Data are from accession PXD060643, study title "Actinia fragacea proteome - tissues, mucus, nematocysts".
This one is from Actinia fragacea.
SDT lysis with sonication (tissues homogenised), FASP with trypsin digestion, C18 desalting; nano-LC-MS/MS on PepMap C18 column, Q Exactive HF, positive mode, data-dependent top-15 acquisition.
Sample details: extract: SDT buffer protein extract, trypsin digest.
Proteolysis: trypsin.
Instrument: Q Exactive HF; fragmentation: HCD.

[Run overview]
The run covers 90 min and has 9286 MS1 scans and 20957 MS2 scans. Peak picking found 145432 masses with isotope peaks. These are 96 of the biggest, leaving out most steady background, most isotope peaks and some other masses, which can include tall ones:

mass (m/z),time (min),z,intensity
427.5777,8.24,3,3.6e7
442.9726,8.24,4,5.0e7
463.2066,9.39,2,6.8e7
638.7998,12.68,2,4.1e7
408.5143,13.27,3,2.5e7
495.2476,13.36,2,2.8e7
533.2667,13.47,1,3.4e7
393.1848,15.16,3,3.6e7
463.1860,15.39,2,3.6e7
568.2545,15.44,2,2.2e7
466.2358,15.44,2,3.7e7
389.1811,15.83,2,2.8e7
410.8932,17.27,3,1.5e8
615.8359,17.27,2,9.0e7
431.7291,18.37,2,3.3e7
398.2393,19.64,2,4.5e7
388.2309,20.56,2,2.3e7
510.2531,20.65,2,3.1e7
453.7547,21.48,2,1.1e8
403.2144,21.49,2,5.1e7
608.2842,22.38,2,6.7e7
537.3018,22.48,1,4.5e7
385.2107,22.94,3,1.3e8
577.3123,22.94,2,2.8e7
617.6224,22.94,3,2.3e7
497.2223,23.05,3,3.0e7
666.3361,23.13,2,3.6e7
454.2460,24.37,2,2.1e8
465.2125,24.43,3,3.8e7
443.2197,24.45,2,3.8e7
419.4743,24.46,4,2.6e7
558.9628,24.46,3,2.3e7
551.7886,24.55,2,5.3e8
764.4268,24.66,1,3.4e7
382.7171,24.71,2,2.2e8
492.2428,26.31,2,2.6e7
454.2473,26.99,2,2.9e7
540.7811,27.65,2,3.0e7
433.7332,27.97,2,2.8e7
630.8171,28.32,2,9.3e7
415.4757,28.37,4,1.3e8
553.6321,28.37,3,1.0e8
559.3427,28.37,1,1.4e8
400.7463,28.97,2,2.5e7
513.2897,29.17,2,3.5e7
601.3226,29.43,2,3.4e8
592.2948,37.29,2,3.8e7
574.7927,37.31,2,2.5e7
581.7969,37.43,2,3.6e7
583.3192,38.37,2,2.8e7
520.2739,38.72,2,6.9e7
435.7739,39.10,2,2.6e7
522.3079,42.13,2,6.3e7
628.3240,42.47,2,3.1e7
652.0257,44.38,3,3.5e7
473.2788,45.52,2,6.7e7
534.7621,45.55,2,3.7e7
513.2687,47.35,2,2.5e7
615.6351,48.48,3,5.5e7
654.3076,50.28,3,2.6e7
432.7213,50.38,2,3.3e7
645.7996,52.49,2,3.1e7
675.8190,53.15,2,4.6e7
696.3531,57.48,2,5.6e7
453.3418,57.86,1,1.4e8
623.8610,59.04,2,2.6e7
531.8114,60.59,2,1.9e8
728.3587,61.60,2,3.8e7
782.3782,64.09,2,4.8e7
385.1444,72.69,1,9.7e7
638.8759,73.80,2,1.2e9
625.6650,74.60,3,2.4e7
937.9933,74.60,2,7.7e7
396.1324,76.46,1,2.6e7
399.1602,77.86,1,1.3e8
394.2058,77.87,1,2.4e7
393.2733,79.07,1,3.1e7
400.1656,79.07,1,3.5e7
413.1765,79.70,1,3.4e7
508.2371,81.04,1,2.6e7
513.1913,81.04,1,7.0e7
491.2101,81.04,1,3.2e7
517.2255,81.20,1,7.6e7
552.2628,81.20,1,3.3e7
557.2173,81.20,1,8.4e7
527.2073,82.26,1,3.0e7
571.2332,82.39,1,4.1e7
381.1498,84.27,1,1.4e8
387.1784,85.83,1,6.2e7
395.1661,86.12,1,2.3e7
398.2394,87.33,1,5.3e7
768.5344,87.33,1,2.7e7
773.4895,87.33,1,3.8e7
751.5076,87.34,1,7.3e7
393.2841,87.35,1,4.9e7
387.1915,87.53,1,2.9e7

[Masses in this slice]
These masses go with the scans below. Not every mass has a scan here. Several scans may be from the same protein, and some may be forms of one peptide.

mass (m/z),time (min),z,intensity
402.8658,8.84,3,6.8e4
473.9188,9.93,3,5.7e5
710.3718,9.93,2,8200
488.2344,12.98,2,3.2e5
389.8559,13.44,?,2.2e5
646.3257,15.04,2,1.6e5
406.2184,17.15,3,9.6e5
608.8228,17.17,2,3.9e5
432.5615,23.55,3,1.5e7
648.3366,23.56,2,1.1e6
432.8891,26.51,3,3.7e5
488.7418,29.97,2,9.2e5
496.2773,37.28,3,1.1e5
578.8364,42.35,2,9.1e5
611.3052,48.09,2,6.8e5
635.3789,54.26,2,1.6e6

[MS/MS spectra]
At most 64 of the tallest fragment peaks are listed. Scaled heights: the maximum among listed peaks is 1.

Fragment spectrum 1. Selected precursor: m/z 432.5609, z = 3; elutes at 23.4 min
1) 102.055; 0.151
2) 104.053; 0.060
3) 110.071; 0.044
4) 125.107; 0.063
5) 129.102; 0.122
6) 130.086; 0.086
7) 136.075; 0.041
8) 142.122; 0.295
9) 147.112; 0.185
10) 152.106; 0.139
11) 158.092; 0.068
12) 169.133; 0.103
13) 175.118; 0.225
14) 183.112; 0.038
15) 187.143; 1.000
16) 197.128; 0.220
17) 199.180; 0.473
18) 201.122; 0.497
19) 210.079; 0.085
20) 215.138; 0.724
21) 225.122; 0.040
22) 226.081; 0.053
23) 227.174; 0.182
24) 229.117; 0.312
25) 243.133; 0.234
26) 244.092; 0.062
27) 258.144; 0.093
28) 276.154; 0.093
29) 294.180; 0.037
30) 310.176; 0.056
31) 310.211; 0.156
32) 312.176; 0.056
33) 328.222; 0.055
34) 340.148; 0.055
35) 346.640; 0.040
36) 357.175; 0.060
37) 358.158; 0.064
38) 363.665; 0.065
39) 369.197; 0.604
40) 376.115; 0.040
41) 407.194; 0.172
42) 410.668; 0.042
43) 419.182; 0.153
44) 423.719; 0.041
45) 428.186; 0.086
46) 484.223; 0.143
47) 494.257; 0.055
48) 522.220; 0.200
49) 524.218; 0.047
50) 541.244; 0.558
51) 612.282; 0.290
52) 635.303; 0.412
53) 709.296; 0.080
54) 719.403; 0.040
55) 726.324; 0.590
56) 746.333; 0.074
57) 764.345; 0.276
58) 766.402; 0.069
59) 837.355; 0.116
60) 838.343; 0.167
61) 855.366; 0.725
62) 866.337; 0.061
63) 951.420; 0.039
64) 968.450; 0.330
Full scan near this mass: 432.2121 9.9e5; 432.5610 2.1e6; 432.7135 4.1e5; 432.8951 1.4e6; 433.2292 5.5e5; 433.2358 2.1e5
Ranked matches:
1. LTIIENAGDGHR: 0.99
Fragment annotation: 102.055 Imm-E, 110.071 Imm-H, 158.092 y1-17, 175.118 y1, 187.143 a2, 197.128 b2-18, 199.180 II-28 internal, 215.138 b2, 225.122 IE-18 internal, 226.081 EN-18 internal, 227.174 II internal, 243.133 IE internal, 244.092 EN internal, 310.211 b3-18, 312.176 y2, 328.222 b3, 357.175 IEN internal, 363.665 y7^2, 369.197 y3, 419.182 y8-18^2, 428.186 y8^2, 484.223 y4, 524.218 y5-17, 541.244 y5, 612.282 y6, 709.296 y7-17, 726.324 y7, 837.355 y8-18, 838.343 y8-17, 855.366 y8, 951.420 y9-17, 968.450 y9

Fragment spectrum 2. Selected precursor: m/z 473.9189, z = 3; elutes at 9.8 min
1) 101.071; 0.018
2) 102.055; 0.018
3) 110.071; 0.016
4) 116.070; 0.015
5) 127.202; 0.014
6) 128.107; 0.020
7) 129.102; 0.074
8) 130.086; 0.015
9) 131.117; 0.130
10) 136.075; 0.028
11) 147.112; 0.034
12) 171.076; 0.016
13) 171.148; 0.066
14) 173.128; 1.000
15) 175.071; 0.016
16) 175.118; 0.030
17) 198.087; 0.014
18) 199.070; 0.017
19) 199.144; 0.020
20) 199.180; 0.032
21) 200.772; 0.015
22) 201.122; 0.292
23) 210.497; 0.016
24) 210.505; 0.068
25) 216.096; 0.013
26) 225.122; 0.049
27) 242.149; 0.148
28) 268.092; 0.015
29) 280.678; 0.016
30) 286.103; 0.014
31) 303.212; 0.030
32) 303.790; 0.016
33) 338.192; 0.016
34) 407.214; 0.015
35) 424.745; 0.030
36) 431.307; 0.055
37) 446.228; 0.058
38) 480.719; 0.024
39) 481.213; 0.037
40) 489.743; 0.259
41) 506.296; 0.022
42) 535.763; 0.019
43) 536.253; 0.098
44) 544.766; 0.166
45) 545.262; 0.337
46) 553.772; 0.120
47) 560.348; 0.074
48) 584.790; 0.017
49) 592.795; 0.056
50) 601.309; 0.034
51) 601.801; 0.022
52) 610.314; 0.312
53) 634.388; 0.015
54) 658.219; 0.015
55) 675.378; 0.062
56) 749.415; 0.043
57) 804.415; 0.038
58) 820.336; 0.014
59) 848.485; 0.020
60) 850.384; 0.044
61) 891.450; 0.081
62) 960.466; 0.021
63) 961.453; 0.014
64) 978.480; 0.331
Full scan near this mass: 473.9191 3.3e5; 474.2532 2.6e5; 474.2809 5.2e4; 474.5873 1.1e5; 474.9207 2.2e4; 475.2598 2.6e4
Ranked matches:
1. SLLQSSEDEKRK: 0.99
Fragment annotation: 101.071 Imm-Q, 102.055 Imm-E, 129.102 y1-18, 130.086 y1-17, 147.112 y1, 173.128 a2, 175.071 SS internal, 198.087 QS-18 internal, 201.122 b2, 216.096 QS internal, 242.149 LQ internal, 280.678 y4^2, 303.212 y2, 338.192 y5^2, 407.214 y10^3, 431.307 y3, 446.228 y7^2, 489.743 y8^2, 544.766 y9-18^2, 545.262 y9-17^2, 553.772 y9^2, 560.348 y4, 601.309 y10-18^2, 601.801 y10-17^2, 610.314 y10^2, 675.378 y5, 804.415 y6, 891.450 y7, 960.466 y8-18, 961.453 y8-17, 978.480 y8

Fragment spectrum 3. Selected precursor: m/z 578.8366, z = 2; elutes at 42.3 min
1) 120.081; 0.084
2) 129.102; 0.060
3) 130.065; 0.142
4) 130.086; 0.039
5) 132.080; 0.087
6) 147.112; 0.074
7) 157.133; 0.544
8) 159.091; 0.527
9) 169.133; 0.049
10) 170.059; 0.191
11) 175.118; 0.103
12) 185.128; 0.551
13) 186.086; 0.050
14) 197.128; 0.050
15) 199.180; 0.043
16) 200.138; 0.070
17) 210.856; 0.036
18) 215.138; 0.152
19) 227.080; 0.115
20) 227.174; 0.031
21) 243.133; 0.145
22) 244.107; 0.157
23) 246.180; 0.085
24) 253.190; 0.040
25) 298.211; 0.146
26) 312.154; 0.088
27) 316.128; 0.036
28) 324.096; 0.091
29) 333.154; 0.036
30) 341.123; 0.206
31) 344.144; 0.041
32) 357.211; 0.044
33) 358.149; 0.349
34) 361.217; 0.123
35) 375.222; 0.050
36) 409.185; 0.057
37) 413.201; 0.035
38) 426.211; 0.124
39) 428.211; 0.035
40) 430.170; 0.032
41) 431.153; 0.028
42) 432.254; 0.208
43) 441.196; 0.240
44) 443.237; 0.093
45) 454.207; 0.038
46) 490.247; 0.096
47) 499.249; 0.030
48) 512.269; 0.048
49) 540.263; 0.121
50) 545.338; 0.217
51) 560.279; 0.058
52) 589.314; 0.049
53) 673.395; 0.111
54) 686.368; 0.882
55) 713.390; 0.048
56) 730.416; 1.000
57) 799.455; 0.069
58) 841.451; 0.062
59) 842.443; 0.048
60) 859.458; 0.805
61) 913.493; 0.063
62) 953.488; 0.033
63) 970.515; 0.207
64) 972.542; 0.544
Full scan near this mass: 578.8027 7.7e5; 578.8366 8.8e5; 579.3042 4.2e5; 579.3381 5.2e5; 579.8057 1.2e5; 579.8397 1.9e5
Ranked matches:
1. ALLEGQLASVR: 0.99
Fragment annotation: 157.133 a2, 175.118 y1, 185.128 b2, 186.086 GQ internal, 199.180 LL-28 internal, 215.138 LE-28 internal, 227.174 LL internal, 243.133 LE internal, 298.211 b3, 361.217 y3, 428.211 LEGQ internal, 432.254 y4, 545.338 y5, 673.395 y6, 713.390 y7-17, 730.416 y7, 841.451 y8-18, 859.458 y8, 972.542 y9

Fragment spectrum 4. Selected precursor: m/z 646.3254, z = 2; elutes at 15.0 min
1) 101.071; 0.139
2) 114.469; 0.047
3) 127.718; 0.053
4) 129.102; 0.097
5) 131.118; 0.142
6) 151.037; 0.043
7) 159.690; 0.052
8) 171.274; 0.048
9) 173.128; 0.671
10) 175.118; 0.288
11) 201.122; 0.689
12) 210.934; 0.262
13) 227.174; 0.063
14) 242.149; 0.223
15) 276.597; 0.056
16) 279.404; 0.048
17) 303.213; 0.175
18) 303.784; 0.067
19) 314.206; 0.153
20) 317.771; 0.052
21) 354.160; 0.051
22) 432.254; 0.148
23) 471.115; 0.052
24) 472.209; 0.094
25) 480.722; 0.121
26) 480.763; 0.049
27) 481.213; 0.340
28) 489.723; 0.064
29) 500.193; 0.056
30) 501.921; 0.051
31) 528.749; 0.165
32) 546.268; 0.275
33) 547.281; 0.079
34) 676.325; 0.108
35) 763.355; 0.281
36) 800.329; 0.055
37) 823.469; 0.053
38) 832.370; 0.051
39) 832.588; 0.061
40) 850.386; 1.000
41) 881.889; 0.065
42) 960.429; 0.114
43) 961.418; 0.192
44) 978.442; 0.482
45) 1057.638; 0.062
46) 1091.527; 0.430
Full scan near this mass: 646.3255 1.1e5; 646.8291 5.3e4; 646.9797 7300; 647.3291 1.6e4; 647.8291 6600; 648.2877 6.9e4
Compared with scan 2, this peptide measures about 128.10 Da lighter. Recurring here: scan 2's b2. Shifted by that mass: that scan's y2 to 175.118 (y1 here), y3 to 303.213 (y2 here), y4 to 432.254 (y3 here), y5 to 547.281 (y4 here), y6 to 676.325 (y5 here).
Ranked matches:
1. SLLQSSEDEKR: 0.99
Fragment annotation: 101.071 Imm-Q, 173.128 a2, 175.118 y1, 201.122 b2, 227.174 LL internal, 242.149 LQ internal, 303.213 y2, 314.206 b3, 432.254 y3, 480.722 y8-18^2, 481.213 y8-17^2, 489.723 y8^2, 546.268 y9^2, 547.281 y4, 676.325 y5, 763.355 y6, 832.370 y7-18, 850.386 y7, 960.429 y8-18, 961.418 y8-17, 978.442 y8, 1091.527 y9

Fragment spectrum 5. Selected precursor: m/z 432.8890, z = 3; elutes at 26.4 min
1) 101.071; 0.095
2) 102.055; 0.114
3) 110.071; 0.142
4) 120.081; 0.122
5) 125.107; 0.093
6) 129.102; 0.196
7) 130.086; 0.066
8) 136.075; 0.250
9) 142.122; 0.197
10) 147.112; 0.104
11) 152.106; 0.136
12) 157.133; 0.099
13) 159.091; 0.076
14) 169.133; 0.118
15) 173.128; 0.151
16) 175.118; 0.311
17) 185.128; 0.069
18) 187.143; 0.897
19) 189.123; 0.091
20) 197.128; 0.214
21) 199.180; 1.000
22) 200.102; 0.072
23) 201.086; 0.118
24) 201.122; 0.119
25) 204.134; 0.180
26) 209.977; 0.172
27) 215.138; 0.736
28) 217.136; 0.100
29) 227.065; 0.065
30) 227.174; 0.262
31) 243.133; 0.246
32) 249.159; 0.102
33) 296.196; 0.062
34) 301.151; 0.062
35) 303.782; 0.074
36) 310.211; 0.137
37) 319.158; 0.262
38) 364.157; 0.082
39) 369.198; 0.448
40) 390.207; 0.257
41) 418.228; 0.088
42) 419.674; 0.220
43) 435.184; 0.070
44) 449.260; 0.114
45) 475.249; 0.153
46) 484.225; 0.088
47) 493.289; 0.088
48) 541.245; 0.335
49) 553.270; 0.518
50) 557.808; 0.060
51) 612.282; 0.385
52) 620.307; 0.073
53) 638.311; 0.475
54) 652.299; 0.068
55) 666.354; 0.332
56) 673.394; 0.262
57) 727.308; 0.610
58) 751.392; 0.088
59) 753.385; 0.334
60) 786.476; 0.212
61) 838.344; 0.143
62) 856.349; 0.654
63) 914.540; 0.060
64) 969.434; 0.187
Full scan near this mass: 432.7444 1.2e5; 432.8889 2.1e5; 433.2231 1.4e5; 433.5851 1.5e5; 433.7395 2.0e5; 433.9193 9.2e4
Against scan 1, the neutral mass is about 0.98 Da heavier. The peaks in common include scan 1's b2, y1, y3, y4, y5 and y6. Shifted by that mass, divided by the ion's charge: that scan's y7 to 727.308, y7^2 to 364.157, y8 to 856.349, y9 to 969.434.
Ranked matches:
1. LTIIEN(+0.98)AGDGHR: 0.99
Fragment annotation: 102.055 Imm-E, 110.071 Imm-H, 175.118 y1, 187.143 a2, 197.128 b2-18, 199.180 II-28 internal, 215.138 b2, 227.174 II internal, 243.133 IE internal, 310.211 b3-18, 364.157 y7^2, 369.198 y3, 419.674 y8-18^2, 484.225 y4, 541.245 y5, 612.282 y6, 727.308 y7, 838.344 y8-18, 856.349 y8, 969.434 y9

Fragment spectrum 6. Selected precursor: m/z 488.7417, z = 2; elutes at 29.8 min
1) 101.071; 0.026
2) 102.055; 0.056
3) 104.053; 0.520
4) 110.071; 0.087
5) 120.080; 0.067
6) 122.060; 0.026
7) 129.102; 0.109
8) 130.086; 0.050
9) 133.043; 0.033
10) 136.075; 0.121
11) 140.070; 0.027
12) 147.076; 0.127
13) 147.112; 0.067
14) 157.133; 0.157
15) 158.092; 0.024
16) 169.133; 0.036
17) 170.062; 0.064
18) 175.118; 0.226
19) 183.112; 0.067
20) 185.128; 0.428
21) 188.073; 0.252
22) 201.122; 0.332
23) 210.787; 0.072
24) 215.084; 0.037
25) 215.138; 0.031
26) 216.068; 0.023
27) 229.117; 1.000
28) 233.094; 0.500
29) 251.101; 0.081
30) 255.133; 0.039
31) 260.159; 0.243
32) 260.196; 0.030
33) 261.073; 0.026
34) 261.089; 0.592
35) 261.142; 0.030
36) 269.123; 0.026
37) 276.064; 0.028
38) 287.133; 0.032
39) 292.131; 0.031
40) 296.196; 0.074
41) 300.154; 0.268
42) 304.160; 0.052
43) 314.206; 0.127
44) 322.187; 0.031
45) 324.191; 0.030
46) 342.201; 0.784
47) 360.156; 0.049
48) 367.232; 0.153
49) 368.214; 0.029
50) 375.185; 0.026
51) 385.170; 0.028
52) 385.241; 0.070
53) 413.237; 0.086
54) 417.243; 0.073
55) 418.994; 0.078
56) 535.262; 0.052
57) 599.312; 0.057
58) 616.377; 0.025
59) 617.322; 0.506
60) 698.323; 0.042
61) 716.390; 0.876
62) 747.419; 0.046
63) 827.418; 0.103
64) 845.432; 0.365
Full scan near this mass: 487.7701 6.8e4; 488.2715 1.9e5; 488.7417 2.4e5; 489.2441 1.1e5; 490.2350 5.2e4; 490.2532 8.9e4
Ranked matches:
1. MEVEALER: 0.90
Fragment annotation: 102.055 Imm-E, 104.053 Imm-M, 157.133 AL-28 internal, 158.092 y1-17, 175.118 y1, 185.128 AL internal, 201.122 EV-28 internal, 229.117 EV internal, 233.094 a2, 261.089 b2, 287.133 y2-17, 300.154 VEA internal, 304.160 y2, 360.156 b3, 413.237 VEAL internal, 417.243 y3, 599.312 y5-18, 617.322 y5, 716.390 y6, 827.418 y7-18, 845.432 y7

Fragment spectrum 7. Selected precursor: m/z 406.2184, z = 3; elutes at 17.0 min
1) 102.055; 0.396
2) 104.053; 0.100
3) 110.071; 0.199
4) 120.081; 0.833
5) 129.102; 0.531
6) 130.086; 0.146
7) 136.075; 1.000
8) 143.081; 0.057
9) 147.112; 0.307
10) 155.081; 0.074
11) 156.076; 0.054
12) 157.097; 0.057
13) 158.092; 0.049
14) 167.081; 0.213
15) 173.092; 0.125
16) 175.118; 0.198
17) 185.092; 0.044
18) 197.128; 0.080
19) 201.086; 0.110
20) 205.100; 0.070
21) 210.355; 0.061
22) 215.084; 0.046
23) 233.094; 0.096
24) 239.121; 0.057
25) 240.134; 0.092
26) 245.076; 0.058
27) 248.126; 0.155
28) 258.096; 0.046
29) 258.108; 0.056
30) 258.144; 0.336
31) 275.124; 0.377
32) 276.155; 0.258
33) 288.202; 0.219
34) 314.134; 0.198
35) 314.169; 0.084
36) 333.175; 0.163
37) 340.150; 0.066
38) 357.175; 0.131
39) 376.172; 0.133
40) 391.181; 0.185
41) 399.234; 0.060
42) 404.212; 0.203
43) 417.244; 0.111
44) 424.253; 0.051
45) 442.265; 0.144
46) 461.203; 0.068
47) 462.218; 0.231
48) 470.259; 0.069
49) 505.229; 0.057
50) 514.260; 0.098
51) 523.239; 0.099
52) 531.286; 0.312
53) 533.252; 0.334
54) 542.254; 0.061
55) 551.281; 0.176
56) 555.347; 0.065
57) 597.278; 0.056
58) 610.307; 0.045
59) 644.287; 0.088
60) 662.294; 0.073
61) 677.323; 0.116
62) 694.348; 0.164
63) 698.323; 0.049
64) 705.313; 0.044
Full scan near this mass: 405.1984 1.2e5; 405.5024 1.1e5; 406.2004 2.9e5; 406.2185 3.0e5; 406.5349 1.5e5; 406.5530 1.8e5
Ranked matches:
1. LKAELEAADEK: 0.99
Fragment annotation: 102.055 Imm-E, 129.102 y1-18, 130.086 y1-17, 147.112 y1, 258.108 AAD internal, 258.144 y2-18, 276.155 y2, 314.169 AEL internal, 391.181 y3, 424.253 b4-18, 442.265 b4, 462.218 y4, 533.252 y5, 555.347 b5, 644.287 y6-18, 662.294 y6

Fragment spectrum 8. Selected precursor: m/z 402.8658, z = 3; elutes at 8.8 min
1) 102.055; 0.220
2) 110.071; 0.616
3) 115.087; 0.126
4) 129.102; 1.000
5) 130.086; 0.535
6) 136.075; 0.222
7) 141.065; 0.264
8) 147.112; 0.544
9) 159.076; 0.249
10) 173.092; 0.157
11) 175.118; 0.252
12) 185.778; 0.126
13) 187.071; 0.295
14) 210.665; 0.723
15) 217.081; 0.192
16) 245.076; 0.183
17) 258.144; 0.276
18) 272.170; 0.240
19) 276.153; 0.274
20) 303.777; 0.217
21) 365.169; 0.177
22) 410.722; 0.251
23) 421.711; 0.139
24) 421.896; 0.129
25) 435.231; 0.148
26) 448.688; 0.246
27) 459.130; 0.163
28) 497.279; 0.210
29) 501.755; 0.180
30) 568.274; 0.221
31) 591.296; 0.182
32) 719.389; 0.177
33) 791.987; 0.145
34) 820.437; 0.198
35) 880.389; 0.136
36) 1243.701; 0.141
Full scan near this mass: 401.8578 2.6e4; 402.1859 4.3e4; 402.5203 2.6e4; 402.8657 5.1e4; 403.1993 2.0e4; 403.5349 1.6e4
Ranked matches:
1. ADEATKDSLEK: 0.99
Fragment annotation: 102.055 Imm-E, 129.102 y1-18, 130.086 y1-17, 147.112 y1, 159.076 a2, 187.071 b2, 258.144 y2-18, 276.153 y2, 410.722 y7^2, 501.755 y9-18^2, 568.274 y10^2, 591.296 y5, 719.389 y6, 820.437 y7

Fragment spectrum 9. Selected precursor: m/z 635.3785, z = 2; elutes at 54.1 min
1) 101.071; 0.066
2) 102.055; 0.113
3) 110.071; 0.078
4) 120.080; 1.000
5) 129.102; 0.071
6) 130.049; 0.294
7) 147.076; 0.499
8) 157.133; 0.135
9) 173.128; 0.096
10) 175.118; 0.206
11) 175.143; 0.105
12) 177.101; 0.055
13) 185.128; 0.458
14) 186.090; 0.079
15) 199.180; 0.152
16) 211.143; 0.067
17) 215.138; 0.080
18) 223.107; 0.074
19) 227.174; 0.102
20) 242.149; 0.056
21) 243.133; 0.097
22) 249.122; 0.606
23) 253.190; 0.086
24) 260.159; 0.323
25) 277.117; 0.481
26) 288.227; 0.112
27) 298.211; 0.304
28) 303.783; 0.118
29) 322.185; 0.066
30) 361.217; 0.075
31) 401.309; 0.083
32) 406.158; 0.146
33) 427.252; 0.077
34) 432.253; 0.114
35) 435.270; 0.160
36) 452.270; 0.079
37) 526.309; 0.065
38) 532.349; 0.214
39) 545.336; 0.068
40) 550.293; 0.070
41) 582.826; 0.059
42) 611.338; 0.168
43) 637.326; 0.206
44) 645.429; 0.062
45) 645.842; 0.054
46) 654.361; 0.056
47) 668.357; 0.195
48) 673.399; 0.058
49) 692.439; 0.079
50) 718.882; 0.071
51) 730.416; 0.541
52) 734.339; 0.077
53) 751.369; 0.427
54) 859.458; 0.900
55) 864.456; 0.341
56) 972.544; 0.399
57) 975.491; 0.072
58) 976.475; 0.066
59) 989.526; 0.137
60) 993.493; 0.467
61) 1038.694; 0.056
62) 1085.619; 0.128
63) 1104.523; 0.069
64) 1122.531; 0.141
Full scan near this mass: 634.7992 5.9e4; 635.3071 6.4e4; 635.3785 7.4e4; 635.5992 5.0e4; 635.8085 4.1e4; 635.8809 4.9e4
Relative to scan 3, the neutral mass is about 113.08 Da heavier. Shared peaks include that scan's y1, y3, y4, y5, y6, y7, y8 and y9. Moved by the same mass: that scan's b2 to 298.211 (b3 here).
Ranked matches:
1. LALLEGQLASVR: 0.99
Fragment annotation: 101.071 Imm-Q, 102.055 Imm-E, 157.133 a2, 175.118 y1, 185.128 b2, 298.211 b3, 361.217 y3, 427.252 ALLE internal, 432.253 y4, 545.336 y5, 673.399 y6, 730.416 y7, 859.458 y8, 972.544 y9, 1085.619 y10

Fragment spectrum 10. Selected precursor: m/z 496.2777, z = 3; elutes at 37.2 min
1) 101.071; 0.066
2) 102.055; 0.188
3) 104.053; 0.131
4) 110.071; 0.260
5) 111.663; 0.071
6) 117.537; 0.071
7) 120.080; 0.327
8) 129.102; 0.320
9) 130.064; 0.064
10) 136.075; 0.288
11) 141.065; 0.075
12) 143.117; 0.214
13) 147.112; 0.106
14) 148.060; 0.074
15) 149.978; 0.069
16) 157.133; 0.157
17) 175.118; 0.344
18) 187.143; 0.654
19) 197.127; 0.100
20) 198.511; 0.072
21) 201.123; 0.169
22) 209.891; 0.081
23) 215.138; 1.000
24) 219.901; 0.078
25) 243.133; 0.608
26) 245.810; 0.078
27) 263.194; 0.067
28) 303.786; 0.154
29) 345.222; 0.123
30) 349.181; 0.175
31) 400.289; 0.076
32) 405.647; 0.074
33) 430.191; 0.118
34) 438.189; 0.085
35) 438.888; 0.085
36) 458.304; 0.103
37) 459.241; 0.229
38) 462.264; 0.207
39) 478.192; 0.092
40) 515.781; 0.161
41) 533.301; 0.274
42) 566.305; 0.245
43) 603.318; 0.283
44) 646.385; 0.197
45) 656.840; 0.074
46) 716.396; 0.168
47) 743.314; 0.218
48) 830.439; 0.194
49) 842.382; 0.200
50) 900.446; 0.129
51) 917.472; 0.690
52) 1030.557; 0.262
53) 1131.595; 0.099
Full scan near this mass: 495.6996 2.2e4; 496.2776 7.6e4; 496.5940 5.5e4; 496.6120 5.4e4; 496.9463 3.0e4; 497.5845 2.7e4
Ranked matches:
1. LEITISNLNK(+57.02)ER: 0.65
2. LEITISNLNKE(+57.02)R: 0.05
Fragment annotation for the first candidate: 102.055 Imm-E, 175.118 y1, 201.123 IS internal, 215.138 a2, 243.133 b2, 459.241 y7^2, 515.781 y8^2, 566.305 y9^2, 603.318 y4, 716.396 y5, 830.439 y6, 900.446 y7-17, 917.472 y7, 1030.557 y8, 1131.595 y9

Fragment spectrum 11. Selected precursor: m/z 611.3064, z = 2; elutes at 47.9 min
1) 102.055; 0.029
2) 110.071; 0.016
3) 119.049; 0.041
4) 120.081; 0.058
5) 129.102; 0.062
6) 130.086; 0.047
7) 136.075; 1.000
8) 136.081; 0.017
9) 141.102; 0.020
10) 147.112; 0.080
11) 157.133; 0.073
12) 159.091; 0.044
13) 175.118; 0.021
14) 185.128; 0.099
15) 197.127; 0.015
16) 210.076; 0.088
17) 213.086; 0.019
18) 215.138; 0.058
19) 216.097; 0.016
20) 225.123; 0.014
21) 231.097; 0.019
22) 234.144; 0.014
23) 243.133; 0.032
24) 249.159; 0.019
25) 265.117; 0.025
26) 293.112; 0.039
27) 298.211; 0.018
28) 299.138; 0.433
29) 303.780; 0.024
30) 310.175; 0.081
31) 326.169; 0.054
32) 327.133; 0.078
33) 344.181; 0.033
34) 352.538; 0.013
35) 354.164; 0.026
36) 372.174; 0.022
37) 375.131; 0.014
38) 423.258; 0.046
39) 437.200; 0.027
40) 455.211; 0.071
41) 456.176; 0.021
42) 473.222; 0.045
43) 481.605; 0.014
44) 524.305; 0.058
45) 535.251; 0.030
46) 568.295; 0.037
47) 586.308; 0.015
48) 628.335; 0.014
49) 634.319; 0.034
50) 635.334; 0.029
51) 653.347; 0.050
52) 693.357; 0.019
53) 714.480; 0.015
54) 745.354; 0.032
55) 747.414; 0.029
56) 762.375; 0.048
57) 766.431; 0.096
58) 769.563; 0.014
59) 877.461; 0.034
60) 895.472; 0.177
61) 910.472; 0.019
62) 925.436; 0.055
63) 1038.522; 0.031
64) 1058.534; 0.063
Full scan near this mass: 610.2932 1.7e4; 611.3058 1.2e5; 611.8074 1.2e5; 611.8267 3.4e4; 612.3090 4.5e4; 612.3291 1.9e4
Ranked matches:
1. YYEIETLYK: 0.99
Fragment annotation: 102.055 Imm-E, 129.102 y1-18, 130.086 y1-17, 136.075 Imm-Y, 147.112 y1, 197.127 TL-18 internal, 213.086 ET-18 internal, 215.138 TL internal, 225.123 EI-18 internal, 231.097 ET internal, 243.133 EI internal, 265.117 YE-28 internal, 293.112 YE internal, 299.138 a2, 310.175 y2, 326.169 IET-18 internal, 327.133 b2, 344.181 IET internal, 354.164 EIE-18 internal, 372.174 EIE internal, 423.258 y3, 456.176 b3, 473.222 EIET internal, 524.305 y4, 635.334 y5-18, 653.347 y5, 766.431 y6, 877.461 y7-18, 895.472 y7, 1058.534 y8

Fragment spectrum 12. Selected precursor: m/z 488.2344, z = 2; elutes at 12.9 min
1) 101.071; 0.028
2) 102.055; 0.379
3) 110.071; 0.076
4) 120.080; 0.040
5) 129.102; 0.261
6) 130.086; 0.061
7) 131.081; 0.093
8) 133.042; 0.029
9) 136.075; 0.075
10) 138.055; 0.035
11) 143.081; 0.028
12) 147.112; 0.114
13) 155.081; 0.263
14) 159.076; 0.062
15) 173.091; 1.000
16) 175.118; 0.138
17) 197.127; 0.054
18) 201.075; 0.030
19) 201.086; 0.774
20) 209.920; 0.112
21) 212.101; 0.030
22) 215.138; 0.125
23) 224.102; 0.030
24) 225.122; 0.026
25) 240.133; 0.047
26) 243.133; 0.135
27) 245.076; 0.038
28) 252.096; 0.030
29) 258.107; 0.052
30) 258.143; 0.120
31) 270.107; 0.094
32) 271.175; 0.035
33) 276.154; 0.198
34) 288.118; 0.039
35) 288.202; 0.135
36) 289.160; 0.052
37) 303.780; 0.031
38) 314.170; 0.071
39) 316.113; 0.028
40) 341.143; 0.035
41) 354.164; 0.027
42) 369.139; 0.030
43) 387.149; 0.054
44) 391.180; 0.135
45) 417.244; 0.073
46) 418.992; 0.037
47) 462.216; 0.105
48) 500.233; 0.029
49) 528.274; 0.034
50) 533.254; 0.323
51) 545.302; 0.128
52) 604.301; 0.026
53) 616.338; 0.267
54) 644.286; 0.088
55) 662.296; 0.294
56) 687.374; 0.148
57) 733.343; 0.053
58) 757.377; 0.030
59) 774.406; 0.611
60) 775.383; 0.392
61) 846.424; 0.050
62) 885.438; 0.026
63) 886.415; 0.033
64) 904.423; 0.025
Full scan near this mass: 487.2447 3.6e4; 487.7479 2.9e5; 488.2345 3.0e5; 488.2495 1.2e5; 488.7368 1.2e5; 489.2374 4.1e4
Compared with scan 7, the neutral mass is about 241.18 Da lighter. Shared peaks include that scan's y1, y2, y3, y4, y5 and y6. Shifted by that mass: that scan's b4 to 201.086 (b2 here), b5 to 314.170 (b3 here).
Ranked matches:
1. AELEAADEK: 0.99
Fragment annotation: 102.055 Imm-E, 129.102 y1-18, 130.086 y1-17, 143.081 AA internal, 147.112 y1, 173.091 a2, 201.086 b2, 215.138 EL-28 internal, 225.122 EL-18 internal, 243.133 EL internal, 245.076 DE internal, 258.107 AAD internal, 258.143 y2-18, 276.154 y2, 314.170 b3, 316.113 ADE internal, 387.149 EAAD internal, 391.180 y3, 462.216 y4, 533.254 y5, 644.286 y6-18, 662.296 y6, 775.383 y7, 886.415 y8-18, 904.423 y8
Apparently also in the isolation window: AESAAQEIR/2 at m/z 487.75, with 175.118 y1, 288.118 b3, 288.202 y2, 417.244 y3, 545.302 y4, 616.338 y5, 687.374 y6, 774.406 y7

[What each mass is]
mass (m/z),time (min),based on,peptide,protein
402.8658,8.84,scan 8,ADEATKDSLEK,Major antigen-like (A0A6P8ILG1)
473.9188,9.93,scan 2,SLLQSSEDEKRK,Major antigen-like (A0A6P8ILG1)
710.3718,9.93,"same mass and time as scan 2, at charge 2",SLLQSSEDEKRK,Major antigen-like (A0A6P8ILG1)
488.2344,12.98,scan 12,AELEAADEK,Major antigen-like (A0A6P8ILG1)
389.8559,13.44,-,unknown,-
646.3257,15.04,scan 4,SLLQSSEDEKR,Major antigen-like (A0A6P8ILG1)
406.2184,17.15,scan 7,LKAELEAADEK,Major antigen-like (A0A6P8ILG1)
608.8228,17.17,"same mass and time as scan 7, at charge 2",LKAELEAADEK,Major antigen-like (A0A6P8ILG1)
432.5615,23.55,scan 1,LTIIENAGDGHR,Major antigen-like (A0A6P8ILG1)
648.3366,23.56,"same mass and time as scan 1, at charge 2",LTIIENAGDGHR,Major antigen-like (A0A6P8ILG1)
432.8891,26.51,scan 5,LTIIEN(+0.98)AGDGHR,Major antigen-like (A0A6P8ILG1)
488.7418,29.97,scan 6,MEVEALER,Major antigen-like (A0A6P8ILG1)
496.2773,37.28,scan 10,LEITISNLNK(+57.02)ER (uncertain),"Major antigen-like (A0A6P8ILG1), if the peptide is right"
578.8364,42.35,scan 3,ALLEGQLASVR,Major antigen-like (A0A6P8ILG1)
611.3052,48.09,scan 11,YYEIETLYK,Major antigen-like (A0A6P8ILG1)
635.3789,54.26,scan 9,LALLEGQLASVR,Major antigen-like (A0A6P8ILG1)

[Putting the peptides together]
- Scans 1, 2, 3, 4, 5, 6, 7, 8, 9, 11 and 12: 10 peptides of Major antigen-like (LOC116302485, A0A6P8ILG1, Actinia tenebrosa). These scans cover residues 733-743, 773-784, 883-893, 1090-1101, 1230-1238, 1361-1368 and 1566-1577 of its 2835 residues. Scan 10 may belong here too.